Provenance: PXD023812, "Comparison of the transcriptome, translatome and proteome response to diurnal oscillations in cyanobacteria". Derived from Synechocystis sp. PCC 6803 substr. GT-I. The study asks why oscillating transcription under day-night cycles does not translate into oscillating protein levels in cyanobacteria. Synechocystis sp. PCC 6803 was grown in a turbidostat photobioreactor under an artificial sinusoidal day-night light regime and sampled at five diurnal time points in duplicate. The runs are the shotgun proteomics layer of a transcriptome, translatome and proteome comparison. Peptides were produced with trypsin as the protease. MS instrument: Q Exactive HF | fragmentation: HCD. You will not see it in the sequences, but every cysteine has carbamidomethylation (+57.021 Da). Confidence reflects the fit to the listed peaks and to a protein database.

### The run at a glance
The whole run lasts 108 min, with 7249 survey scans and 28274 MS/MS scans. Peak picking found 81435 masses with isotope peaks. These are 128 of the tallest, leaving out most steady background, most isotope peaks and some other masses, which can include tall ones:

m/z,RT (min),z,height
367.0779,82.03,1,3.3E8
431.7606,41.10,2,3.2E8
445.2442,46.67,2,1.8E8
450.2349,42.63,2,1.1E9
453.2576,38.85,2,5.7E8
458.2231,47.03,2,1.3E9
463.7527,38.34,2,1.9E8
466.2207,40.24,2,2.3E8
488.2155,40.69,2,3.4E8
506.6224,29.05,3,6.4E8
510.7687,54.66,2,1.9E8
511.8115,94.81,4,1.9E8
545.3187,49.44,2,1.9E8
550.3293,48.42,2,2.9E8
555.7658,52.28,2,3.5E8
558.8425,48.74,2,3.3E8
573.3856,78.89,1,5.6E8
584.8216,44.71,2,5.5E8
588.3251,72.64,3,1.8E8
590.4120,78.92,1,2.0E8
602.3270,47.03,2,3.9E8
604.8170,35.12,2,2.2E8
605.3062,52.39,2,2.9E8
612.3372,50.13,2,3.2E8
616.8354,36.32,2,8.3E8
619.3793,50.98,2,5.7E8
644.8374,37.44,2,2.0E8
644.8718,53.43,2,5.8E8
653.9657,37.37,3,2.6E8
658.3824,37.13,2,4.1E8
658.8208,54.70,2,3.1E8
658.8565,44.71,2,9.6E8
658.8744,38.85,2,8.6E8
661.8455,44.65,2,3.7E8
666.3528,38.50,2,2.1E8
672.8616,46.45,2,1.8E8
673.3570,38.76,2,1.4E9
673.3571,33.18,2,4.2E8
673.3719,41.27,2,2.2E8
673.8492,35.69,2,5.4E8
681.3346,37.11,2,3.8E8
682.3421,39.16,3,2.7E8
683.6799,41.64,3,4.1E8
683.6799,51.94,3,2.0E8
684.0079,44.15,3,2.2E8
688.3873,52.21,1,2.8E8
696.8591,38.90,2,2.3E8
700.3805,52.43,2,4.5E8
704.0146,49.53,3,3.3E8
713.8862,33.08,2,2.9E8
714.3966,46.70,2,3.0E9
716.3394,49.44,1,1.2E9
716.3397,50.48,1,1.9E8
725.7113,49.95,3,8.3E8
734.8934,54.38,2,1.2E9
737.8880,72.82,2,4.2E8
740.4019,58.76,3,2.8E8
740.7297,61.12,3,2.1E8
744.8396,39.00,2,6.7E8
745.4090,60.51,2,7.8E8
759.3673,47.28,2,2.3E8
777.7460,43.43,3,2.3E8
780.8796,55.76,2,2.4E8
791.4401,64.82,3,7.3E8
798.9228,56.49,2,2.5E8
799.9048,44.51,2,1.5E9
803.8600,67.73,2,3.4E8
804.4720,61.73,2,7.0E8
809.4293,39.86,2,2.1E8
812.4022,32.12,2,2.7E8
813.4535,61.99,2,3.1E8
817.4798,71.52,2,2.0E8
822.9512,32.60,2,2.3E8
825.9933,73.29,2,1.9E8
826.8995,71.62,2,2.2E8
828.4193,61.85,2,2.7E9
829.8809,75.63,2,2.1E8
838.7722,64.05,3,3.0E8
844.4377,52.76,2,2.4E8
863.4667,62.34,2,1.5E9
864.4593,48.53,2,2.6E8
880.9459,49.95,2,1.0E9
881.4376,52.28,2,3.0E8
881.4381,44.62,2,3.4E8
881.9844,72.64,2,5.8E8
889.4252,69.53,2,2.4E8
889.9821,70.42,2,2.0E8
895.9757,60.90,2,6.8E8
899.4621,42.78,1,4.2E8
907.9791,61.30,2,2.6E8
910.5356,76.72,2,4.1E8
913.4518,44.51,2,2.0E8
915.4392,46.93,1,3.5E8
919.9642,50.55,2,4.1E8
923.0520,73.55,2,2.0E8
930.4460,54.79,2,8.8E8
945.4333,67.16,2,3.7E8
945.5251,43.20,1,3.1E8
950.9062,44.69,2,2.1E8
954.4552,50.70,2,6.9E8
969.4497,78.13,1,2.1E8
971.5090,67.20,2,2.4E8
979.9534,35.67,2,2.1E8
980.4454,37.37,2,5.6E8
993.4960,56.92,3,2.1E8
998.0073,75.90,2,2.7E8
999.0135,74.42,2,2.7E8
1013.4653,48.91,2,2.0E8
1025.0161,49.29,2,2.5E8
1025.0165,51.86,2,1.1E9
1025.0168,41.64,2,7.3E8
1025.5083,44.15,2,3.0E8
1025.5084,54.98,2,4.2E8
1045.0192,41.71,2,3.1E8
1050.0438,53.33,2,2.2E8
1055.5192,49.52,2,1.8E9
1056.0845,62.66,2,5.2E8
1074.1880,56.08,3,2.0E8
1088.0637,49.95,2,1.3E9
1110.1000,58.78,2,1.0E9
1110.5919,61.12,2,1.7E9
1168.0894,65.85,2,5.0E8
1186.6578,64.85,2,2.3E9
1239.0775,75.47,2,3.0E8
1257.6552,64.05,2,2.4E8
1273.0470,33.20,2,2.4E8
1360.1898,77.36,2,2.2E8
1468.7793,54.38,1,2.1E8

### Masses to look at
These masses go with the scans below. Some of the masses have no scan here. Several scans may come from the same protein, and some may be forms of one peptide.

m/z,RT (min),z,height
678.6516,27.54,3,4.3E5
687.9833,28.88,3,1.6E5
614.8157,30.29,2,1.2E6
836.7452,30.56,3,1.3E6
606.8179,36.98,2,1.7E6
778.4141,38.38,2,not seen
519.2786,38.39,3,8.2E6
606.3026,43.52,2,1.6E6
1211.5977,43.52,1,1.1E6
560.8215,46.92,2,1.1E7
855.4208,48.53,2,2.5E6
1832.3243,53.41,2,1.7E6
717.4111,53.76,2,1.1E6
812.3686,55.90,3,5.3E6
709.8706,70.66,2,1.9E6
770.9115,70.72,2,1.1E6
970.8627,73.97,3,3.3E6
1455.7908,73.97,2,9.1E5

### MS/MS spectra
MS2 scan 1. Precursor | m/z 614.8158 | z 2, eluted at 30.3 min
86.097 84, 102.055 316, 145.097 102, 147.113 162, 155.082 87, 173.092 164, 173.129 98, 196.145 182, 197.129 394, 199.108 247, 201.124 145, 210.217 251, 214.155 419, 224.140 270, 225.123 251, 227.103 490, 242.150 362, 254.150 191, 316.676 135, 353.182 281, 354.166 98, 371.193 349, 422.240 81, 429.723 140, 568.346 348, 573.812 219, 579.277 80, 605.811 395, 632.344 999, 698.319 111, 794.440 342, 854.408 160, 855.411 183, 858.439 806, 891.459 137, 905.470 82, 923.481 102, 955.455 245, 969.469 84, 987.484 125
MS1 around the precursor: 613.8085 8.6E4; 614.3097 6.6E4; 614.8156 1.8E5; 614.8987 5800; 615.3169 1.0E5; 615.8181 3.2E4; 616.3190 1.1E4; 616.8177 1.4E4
Match: QLEPEPGAM(+15.99)LK
How sure: highly likely
From: Small ribosomal subunit protein bS1A (rps1A, P73530)
Peak labels:
86.097: imm(L/I)
102.055: imm(E)
147.113: y1
155.082: internal PG
199.108: internal EP-CO
214.155: a2
224.140: b2-H2O
225.123: b2-NH3
227.103: internal EP
242.150: b2
316.676: y6^2
353.182: b3-H2O
354.166: b3-NH3
371.193: b3
429.723: y8^2
568.346: y6-CH4SO
579.277: b5-H2O
605.811: parent-H2O^2
632.344: y6
794.440: y8-CH4SO
858.439: y8
923.481: y9-CH4SO
969.469: y9-H2O
987.484: y9
Further peaks fit a co-eluting peptide: ATVTGVEM(+15.99)FQK (2+), giving b2 173.092, y3 422.240, y5 698.319, y7 854.408, y8 955.455

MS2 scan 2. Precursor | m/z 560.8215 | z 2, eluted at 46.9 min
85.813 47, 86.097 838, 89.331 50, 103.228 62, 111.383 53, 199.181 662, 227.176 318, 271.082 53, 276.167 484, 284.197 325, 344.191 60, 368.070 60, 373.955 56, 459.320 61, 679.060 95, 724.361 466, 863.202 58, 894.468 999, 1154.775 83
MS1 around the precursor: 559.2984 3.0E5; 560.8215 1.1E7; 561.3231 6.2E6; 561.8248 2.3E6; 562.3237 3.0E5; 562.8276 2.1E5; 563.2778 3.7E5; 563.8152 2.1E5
Match: IIGIYGIDTR
How sure: highly likely
From: Carbamoyl phosphate synthase small chain (carA, P74587)
Peak labels:
86.097: imm(L/I)
199.181: a2
227.176: b2
276.167: y2
284.197: b3
724.361: y6
894.468: y8

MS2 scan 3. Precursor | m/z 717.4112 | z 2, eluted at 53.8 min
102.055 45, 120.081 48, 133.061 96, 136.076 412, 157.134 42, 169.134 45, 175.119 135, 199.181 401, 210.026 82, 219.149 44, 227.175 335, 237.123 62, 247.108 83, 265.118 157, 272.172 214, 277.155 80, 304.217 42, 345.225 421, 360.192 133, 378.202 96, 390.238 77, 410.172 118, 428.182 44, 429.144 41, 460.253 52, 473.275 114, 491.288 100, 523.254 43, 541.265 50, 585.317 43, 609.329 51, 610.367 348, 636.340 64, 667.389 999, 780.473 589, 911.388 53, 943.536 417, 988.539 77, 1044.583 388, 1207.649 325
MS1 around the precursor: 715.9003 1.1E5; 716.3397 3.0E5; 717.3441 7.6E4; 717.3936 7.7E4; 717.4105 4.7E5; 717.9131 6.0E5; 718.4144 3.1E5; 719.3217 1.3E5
Match: LLYTYLGPLQPR
How sure: almost certain
From: Slr0689 protein (slr0689, P72961)
Peak labels:
136.076: imm(Y)
175.119: y1
199.181: a2
227.175: b2
237.123: internal YT-CO
247.108: internal YT-H2O
265.118: internal YT
272.172: y2
277.155: internal LY
360.192: internal LYT-H2O
378.202: internal LYT
390.238: b3
410.172: internal YTY-H2O
428.182: internal YTY
473.275: b4-H2O
491.288: b4
541.265: internal LYTY
610.367: y5
636.340: b5-H2O
667.389: y6
780.473: y7
943.536: y8
1044.583: y9
1207.649: y10

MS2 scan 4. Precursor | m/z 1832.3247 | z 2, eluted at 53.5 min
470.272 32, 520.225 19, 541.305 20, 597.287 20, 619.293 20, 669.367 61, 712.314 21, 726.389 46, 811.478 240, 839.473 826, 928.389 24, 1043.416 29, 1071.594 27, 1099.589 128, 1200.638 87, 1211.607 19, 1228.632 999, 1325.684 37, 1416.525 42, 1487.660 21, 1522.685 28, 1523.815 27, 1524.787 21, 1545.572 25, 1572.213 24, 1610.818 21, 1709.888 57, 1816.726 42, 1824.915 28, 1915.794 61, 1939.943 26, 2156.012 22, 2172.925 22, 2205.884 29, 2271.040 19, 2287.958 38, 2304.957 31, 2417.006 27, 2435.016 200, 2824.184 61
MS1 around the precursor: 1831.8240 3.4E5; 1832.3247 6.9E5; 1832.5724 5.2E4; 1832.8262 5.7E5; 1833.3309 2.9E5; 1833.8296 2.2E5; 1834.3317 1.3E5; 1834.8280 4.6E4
Match: RLAEAQGIPYEPPTSVDDTDDEEDESLAVSAVDE selected as M+1
How sure: almost certain
From: Small ribosomal subunit protein bS1A (rps1A, P73530)
Peak labels:
470.272: b4
520.225: y5
541.305: b5
597.287: internal PPTSVD
619.293: y6
669.367: b6
726.389: b7
811.478: a8
839.473: b8
1071.594: a10
1099.589: b10
1200.638: a11
1211.607: b11-NH3
1228.632: b11
1325.684: b12
1522.685: b28^2
1572.213: b29^2
1610.818: b15
1709.888: b16
1824.915: b17
1939.943: b18
2156.012: b20
2271.040: b21
2417.006: y23-H2O
2435.016: y23
2824.184: y26

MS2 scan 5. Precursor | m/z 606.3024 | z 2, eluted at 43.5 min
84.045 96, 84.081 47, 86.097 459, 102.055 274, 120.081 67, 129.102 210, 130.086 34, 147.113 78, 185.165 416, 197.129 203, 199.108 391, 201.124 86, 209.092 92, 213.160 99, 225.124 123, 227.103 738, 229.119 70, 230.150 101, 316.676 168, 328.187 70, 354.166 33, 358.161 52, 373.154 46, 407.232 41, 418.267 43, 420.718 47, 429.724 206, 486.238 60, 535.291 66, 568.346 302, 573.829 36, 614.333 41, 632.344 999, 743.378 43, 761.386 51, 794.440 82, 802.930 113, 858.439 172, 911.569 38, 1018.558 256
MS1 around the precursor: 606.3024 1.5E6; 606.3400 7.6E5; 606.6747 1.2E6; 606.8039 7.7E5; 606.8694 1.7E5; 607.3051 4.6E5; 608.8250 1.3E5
Relative to scan 1, this peptide measures about 17.03 Da lighter. The peaks in common include that scan's y1, y6, y6^2, y8 and y8^2. Shifted by that mass: scan 1's b2 to 225.124, b3 to 354.166.
Match: (-17.03)-QLEPEPGAM(+15.99)LK
How sure: almost certain
From: Small ribosomal subunit protein bS1A (rps1A, P73530)
Peak labels:
84.045: a1
84.081: imm(K-NH3)
86.097: imm(L/I)
102.055: imm(E)
129.102: y1-H2O
130.086: y1-NH3
147.113: y1
197.129: a2
199.108: internal EP-CO
209.092: internal EP-H2O
225.124: b2
227.103: internal EP
316.676: y6^2
354.166: b3
373.154: internal PGAM(+15.99)
407.232: y3
420.718: y8-H2O^2
429.724: y8^2
486.238: internal PGAM(+15.99)L
535.291: y5
568.346: y6-CH4SO
632.344: y6
743.378: y7-H2O
761.386: y7
794.440: y8-CH4SO
858.439: y8

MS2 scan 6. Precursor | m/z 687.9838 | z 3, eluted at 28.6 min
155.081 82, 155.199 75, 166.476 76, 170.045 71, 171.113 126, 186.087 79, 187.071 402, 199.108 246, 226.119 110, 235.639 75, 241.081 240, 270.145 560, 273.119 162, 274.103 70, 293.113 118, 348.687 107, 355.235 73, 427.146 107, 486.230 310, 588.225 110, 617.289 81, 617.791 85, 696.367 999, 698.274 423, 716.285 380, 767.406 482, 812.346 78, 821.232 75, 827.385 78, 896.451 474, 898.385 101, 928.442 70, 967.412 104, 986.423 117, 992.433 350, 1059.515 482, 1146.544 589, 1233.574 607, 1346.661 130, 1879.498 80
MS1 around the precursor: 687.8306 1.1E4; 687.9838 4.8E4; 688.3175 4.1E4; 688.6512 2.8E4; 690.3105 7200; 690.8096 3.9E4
Match: QEGESGQISSYEAPIHSS(+27.99)K
How sure: about even
Runners-up: QEGESGQISSYEAPIHS(+27.99)SK [about even]
From: Large ribosomal subunit protein uL24 (rplX, P73309)
Peak labels (first sequence):
186.087: internal GQ
187.071: internal EG
241.081: b2-NH3
273.119: internal SGQ
274.103: internal GES
293.113: internal YE
348.687: y6^2
427.146: b4-NH3
486.230: y4
588.225: b6
617.289: y11^2
617.791: y11^2 isotope
696.367: y6
698.274: b7-H2O
716.285: b7
767.406: y7
812.346: b8-NH3
896.451: y8
898.385: b9-H2O
1059.515: y9
1146.544: y10
1233.574: y11
1346.661: y12

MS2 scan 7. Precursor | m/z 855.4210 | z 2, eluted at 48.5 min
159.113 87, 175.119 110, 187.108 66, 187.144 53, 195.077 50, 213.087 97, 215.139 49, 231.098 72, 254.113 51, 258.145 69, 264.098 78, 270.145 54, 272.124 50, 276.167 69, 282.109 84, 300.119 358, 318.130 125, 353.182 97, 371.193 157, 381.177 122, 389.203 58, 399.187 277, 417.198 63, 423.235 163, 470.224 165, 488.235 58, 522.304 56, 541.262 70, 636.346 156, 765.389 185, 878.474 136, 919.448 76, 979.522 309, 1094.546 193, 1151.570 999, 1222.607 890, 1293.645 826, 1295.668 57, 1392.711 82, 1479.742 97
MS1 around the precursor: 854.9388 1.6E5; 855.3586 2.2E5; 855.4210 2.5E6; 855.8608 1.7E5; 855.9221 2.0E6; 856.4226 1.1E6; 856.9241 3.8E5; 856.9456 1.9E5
Match: ETSVAAGDTLENVFTR
How sure: almost certain
From: Slr1272 protein (slr1272, P74184)
Peak labels:
159.113: internal SV-CO
175.119: y1
187.108: internal SV
187.144: internal TL-CO
213.087: b2-H2O
215.139: internal TL
231.098: b2
258.145: internal SVA
276.167: y2
300.119: b3-H2O
318.130: b3
389.203: a4
399.187: b4-H2O
417.198: b4
423.235: y3
470.224: b5-H2O
488.235: b5
522.304: y4
541.262: b6-H2O
636.346: y5
765.389: y6
878.474: y7
979.522: y8
1094.546: y9
1151.570: y10
1222.607: y11
1293.645: y12
1392.711: y13
1479.742: y14

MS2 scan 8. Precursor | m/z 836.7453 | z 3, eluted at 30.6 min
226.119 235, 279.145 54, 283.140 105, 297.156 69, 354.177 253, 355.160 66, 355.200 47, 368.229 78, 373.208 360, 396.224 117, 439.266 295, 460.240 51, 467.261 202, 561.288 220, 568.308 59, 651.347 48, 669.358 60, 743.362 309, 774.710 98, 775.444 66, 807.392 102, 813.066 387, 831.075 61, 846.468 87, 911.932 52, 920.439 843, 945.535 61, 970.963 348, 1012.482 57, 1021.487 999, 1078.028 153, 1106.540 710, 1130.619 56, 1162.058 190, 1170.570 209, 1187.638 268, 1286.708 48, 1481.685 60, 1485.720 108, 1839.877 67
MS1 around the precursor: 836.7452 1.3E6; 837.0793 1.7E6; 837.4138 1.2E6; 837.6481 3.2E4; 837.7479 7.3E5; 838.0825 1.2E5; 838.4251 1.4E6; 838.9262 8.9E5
Match: APQGITTPQEPGLRAEGEDTSPEK
How sure: highly likely
From: Sll0188 protein (sll0188, Q55762)
Peak labels:
226.119: internal PQ
279.145: b3-H2O
283.140: internal PQG
297.156: b3
354.177: b4
355.160: internal PQE
355.200: y3-H2O
373.208: y3
396.224: internal PQGI
439.266: a5
460.240: y4
467.261: b5
561.288: y5
568.308: b6
651.347: b7-H2O
669.358: b7
743.362: y14^2
813.066: y23^3
831.075: parent-NH3^3
911.932: y17-NH3^2
920.439: y17^2
970.963: y18^2
1012.482: y19-H2O^2
1021.487: y19^2
1078.028: y20^2
1106.540: y21^2
1162.058: y22-NH3^2
1170.570: y22^2
1485.720: y14
1839.877: y17

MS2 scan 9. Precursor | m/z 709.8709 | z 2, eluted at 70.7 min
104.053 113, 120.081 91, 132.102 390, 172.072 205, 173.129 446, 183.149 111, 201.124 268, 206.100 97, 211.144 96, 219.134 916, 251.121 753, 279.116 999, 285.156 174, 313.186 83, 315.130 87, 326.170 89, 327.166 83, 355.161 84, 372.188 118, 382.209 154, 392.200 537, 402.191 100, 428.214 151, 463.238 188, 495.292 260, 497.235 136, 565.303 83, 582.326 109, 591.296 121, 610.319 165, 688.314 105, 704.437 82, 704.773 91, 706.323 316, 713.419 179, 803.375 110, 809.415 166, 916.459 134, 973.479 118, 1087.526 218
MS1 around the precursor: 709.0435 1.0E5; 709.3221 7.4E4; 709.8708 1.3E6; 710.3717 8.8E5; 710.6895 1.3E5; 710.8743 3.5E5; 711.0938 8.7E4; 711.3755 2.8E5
Match: MFLAQDPIGNLSI
How sure: almost certain
From: Slr0689 protein (slr0689, P72961)
Peak labels:
104.053: imm(M)
120.081: imm(F)
132.102: y1
172.072: internal GN
183.149: internal PI-CO
201.124: y2-H2O
211.144: internal PI
219.134: y2
251.121: a2
279.116: b2
285.156: internal IGN
313.186: internal LAQ
315.130: internal AQD
326.170: internal DPI
372.188: internal GNLS
382.209: internal PIGN
392.200: b3
428.214: internal LAQD
463.238: b4
495.292: internal PIGNL
582.326: internal PIGNLS
591.296: b5
688.314: b6-H2O
706.323: b6
713.419: y7
803.375: b7
916.459: b8
973.479: b9
1087.526: b10

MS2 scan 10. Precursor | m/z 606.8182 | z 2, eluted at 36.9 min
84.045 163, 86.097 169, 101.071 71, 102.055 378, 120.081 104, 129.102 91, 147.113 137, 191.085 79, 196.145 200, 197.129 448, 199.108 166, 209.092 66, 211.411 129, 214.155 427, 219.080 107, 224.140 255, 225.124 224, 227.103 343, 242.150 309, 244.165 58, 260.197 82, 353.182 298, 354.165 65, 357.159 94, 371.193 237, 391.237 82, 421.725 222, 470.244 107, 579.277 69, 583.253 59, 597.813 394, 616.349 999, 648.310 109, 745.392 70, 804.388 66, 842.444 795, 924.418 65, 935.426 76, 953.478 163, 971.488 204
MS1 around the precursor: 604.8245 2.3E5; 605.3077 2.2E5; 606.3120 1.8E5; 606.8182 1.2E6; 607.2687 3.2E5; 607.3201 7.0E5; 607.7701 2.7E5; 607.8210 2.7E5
Against scan 1, this peptide measures about 16.00 Da lighter. Shared peaks include scan 1's b2, b3 and y1. Moved by the same mass, divided by the ion's charge: that scan's y6 to 616.349, y8 to 842.444, y8^2 to 421.725, y9 to 971.488.
Match: QLEPEPGAMLK
How sure: almost certain
From: Small ribosomal subunit protein bS1A (rps1A, P73530)
Peak labels:
84.045: imm(E-H2O)
86.097: imm(L/I)
101.071: a1
102.055: imm(E)
129.102: y1-H2O
147.113: y1
199.108: internal EP-CO
209.092: internal EP-H2O
214.155: a2
224.140: b2-H2O
225.124: b2-NH3
227.103: internal EP
242.150: b2
260.197: y2
353.182: b3-H2O
354.165: b3-NH3
357.159: internal PGAM
371.193: b3
391.237: y3
421.725: y8^2
470.244: internal PGAML
579.277: b5-H2O
583.253: internal PEPGAM
597.813: parent-H2O^2
616.349: y6
745.392: y7
804.388: b8-H2O
842.444: y8
935.426: b9-H2O
953.478: y9-H2O
971.488: y9

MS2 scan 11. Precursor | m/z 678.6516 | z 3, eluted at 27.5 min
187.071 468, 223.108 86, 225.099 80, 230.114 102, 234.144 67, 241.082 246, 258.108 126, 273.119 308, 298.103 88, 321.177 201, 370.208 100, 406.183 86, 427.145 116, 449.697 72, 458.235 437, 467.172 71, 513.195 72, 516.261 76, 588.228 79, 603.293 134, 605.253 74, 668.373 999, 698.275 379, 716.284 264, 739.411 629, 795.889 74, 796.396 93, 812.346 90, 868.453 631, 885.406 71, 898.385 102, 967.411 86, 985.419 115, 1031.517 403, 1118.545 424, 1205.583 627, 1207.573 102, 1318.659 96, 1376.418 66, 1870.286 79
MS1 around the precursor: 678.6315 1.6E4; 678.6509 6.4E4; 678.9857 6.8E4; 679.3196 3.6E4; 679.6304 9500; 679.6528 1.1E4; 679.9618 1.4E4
Match: QEGESGQISSYEAPIHSSK
How sure: almost certain
From: Large ribosomal subunit protein uL24 (rplX, P73309)
Peak labels:
187.071: internal EG
225.099: internal HS
230.114: a2
234.144: y2
241.082: b2-NH3
258.108: b2
273.119: internal SGQ
298.103: b3-NH3
321.177: y3
370.208: y7^2
427.145: b4-NH3
458.235: y4
513.195: b5-H2O
516.261: y9^2
588.228: b6
603.293: y11^2
668.373: y6
698.275: b7-H2O
716.284: b7
739.411: y7
795.889: y15^2
796.396: y15^2 isotope
812.346: b8-NH3
868.453: y8
898.385: b9-H2O
985.419: b10-H2O
1031.517: y9
1118.545: y10
1205.583: y11
1318.659: y12

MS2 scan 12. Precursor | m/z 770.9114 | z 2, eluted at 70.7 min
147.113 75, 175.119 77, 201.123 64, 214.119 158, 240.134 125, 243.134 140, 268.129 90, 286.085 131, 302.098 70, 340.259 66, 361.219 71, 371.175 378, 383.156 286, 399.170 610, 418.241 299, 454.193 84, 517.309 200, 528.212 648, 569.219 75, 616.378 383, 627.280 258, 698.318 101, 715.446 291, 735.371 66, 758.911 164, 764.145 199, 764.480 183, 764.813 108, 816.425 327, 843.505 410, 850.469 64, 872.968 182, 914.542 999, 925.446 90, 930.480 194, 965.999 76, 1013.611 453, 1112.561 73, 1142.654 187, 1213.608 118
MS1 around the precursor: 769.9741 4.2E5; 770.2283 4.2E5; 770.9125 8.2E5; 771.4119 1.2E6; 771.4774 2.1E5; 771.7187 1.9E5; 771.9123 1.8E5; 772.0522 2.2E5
Match: MN(-17.03)GLEVAQVVVGSVR
How sure: more likely than not
From: Small ribosomal subunit protein bS1A (rps1A, P73530), if the peptide is right
Peak labels:
175.119: y1
243.134: internal LE
268.129: internal N(-17.03)GL
286.085: b3
361.219: y3
371.175: a4
399.170: b4
418.241: y4
517.309: y5
528.212: b5
616.378: y6
627.280: b6
698.318: b7
715.446: y7
843.505: y8
914.542: y9
925.446: b9
1013.611: y10
1142.654: y11

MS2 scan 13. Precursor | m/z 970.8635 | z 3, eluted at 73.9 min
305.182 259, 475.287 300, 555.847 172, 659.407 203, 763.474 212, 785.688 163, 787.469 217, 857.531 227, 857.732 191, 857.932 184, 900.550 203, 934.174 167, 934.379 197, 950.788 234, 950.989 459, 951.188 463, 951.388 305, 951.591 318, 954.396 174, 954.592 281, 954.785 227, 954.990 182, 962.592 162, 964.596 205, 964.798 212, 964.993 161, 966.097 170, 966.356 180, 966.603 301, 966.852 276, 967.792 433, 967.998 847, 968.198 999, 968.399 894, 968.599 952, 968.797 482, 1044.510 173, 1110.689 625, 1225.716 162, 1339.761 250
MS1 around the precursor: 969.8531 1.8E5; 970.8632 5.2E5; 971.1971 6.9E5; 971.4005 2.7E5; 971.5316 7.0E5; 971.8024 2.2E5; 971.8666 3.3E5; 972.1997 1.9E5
Match: LGNAVYSNPGAIGPLFNDPLLQAIGIGTK
How sure: highly likely
From: Slr0689 protein (slr0689, P72961)
Peak labels:
305.182: y3
475.287: y5
555.847: y11^2
659.407: y7
787.469: y8
900.550: y9
1044.510: b11
1110.689: y11
1225.716: y12
1339.761: y13

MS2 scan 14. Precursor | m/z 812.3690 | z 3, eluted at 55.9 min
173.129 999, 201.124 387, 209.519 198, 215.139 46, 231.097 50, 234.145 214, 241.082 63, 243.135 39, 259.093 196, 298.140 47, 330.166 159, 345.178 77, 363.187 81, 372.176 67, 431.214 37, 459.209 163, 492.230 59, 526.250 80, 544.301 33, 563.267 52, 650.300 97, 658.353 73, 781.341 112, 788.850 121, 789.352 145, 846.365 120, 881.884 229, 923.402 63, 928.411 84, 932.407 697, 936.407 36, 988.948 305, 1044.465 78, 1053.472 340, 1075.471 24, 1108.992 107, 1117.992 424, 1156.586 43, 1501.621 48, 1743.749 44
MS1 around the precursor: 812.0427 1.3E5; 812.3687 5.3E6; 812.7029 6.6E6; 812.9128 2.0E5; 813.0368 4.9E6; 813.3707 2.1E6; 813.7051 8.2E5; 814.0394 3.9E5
Match: SLEEITADTERDFFMSAEESK
How sure: almost certain
From: ATP-dependent Clp protease proteolytic subunit 1 (clpP1, P54416)
Peak labels:
173.129: a2
201.124: b2
215.139: internal IT
231.097: internal TE
234.145: y2
241.082: internal EE-H2O
243.135: internal LE
259.093: internal EE
330.166: b3
345.178: y3-H2O
363.187: y3
372.176: internal LEE
431.214: a4
459.209: b4
492.230: y4
563.267: y5
650.300: y6
781.341: y7
788.850: y13^2
789.352: y13^2 isotope
846.365: y14^2
881.884: y15^2
923.402: y16-H2O^2
928.411: y8
932.407: y16^2
988.948: y17^2
1044.465: y18-H2O^2
1053.472: y18^2
1075.471: y9
1108.992: y19-H2O^2
1117.992: y19^2

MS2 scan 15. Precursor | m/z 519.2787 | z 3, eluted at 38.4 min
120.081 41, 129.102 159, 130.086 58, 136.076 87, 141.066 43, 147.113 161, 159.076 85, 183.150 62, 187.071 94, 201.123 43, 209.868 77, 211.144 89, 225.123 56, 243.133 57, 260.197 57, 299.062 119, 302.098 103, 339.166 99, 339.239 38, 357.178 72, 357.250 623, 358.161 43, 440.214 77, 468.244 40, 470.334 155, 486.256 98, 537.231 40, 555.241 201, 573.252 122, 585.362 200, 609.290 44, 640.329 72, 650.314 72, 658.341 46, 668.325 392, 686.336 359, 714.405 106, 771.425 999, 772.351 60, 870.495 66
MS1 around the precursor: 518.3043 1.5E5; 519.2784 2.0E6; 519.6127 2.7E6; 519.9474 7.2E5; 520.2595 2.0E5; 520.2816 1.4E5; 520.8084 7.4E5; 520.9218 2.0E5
Match: EAKEDLVGEDLPLK
How sure: almost certain
From: Small ribosomal subunit protein bS1A (rps1A, P73530)
Peak labels:
129.102: y1-H2O
130.086: y1-NH3
147.113: y1
159.076: internal GE-CO
183.150: internal LP-CO
187.071: internal GE
211.144: internal LP
260.197: y2
302.098: internal GED
339.239: y3-H2O
357.250: y3
358.161: internal EDL
440.214: b4-H2O
470.334: y4
486.256: internal KEDL
555.241: b5-H2O
573.252: b5
585.362: y5
658.341: a6
668.325: b6-H2O
686.336: b6
714.405: y6
771.425: y7
870.495: y8

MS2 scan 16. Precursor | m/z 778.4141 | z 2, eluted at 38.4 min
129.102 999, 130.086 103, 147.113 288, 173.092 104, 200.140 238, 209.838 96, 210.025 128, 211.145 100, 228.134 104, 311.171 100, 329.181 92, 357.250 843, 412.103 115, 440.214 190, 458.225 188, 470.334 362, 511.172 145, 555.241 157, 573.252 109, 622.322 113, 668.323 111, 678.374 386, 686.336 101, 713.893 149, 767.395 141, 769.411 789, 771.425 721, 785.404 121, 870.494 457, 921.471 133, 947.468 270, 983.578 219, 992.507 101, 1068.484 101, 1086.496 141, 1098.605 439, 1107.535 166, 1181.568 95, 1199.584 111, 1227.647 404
The same neutral mass as scan 15, in a different charge state and at about the same time. The peaks in common include scan 15's b5, b6, y1, y3, y4, y7 and y8.
Match: EAKEDLVGEDLPLK
How sure: almost certain
From: Small ribosomal subunit protein bS1A (rps1A, P73530)
Peak labels:
129.102: y1-H2O
130.086: y1-NH3
147.113: y1
173.092: a2
200.140: internal AK
211.145: internal LP
311.171: b3-H2O
329.181: b3
357.250: y3
440.214: b4-H2O
458.225: b4
470.334: y4
555.241: b5-H2O
573.252: b5
668.323: b6-H2O
678.374: y12^2
686.336: b6
713.893: y13^2
767.395: b7-H2O
769.411: parent-H2O^2
771.425: y7
785.404: b7
870.494: y8
983.578: y9
1068.484: b10-H2O
1086.496: b10
1098.605: y10
1181.568: b11-H2O
1199.584: b11
1227.647: y11

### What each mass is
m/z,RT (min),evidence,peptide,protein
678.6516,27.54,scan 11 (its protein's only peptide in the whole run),QEGESGQISSYEAPIHSSK,rplX (rests on one peptide)
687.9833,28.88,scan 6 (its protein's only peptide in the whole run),QEGESGQISSYEAPIHSS(+27.99)K (site uncertain),rplX (rests on one peptide)
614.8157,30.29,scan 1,QLEPEPGAM(+15.99)LK,rps1A
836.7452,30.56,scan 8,APQGITTPQEPGLRAEGEDTSPEK,Sll0188 protein (Q55762)
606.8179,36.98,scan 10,QLEPEPGAMLK,rps1A
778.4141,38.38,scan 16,EAKEDLVGEDLPLK,rps1A
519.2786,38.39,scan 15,EAKEDLVGEDLPLK,rps1A
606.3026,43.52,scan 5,(-17.03)-QLEPEPGAM(+15.99)LK,rps1A
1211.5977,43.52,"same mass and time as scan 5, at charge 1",(-17.03)-QLEPEPGAM(+15.99)LK,rps1A
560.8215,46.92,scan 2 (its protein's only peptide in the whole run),IIGIYGIDTR,carA (rests on one peptide)
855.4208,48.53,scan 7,ETSVAAGDTLENVFTR,Slr1272 protein (P74184)
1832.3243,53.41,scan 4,RLAEAQGIPYEPPTSVDDTDDEEDESLAVSAVDE selected as M+1,rps1A
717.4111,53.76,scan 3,LLYTYLGPLQPR,Slr0689 protein (P72961)
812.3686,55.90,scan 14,SLEEITADTERDFFMSAEESK,clpP1
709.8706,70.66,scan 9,MFLAQDPIGNLSI,Slr0689 protein (P72961)
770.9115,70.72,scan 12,MN(-17.03)GLEVAQVVVGSVR (uncertain),"rps1A, if the peptide is right"
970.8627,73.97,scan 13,LGNAVYSNPGAIGPLFNDPLLQAIGIGTK,Slr0689 protein (P72961)
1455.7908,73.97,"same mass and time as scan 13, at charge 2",LGNAVYSNPGAIGPLFNDPLLQAIGIGTK,Slr0689 protein (P72961)

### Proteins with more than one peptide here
- Scans 1, 4, 5, 10, 15 and 16: 3 peptides of Small ribosomal subunit protein bS1A (rps1A, P73530). These scans cover residues 153-166, 265-275 and 295-328 of its 328 residues. Scan 12 may belong here too.
- Scans 3, 9 and 13: 3 peptides of Slr0689 protein (slr0689, P72961). These scans cover residues 180-220 and 386-398 of its 398 residues.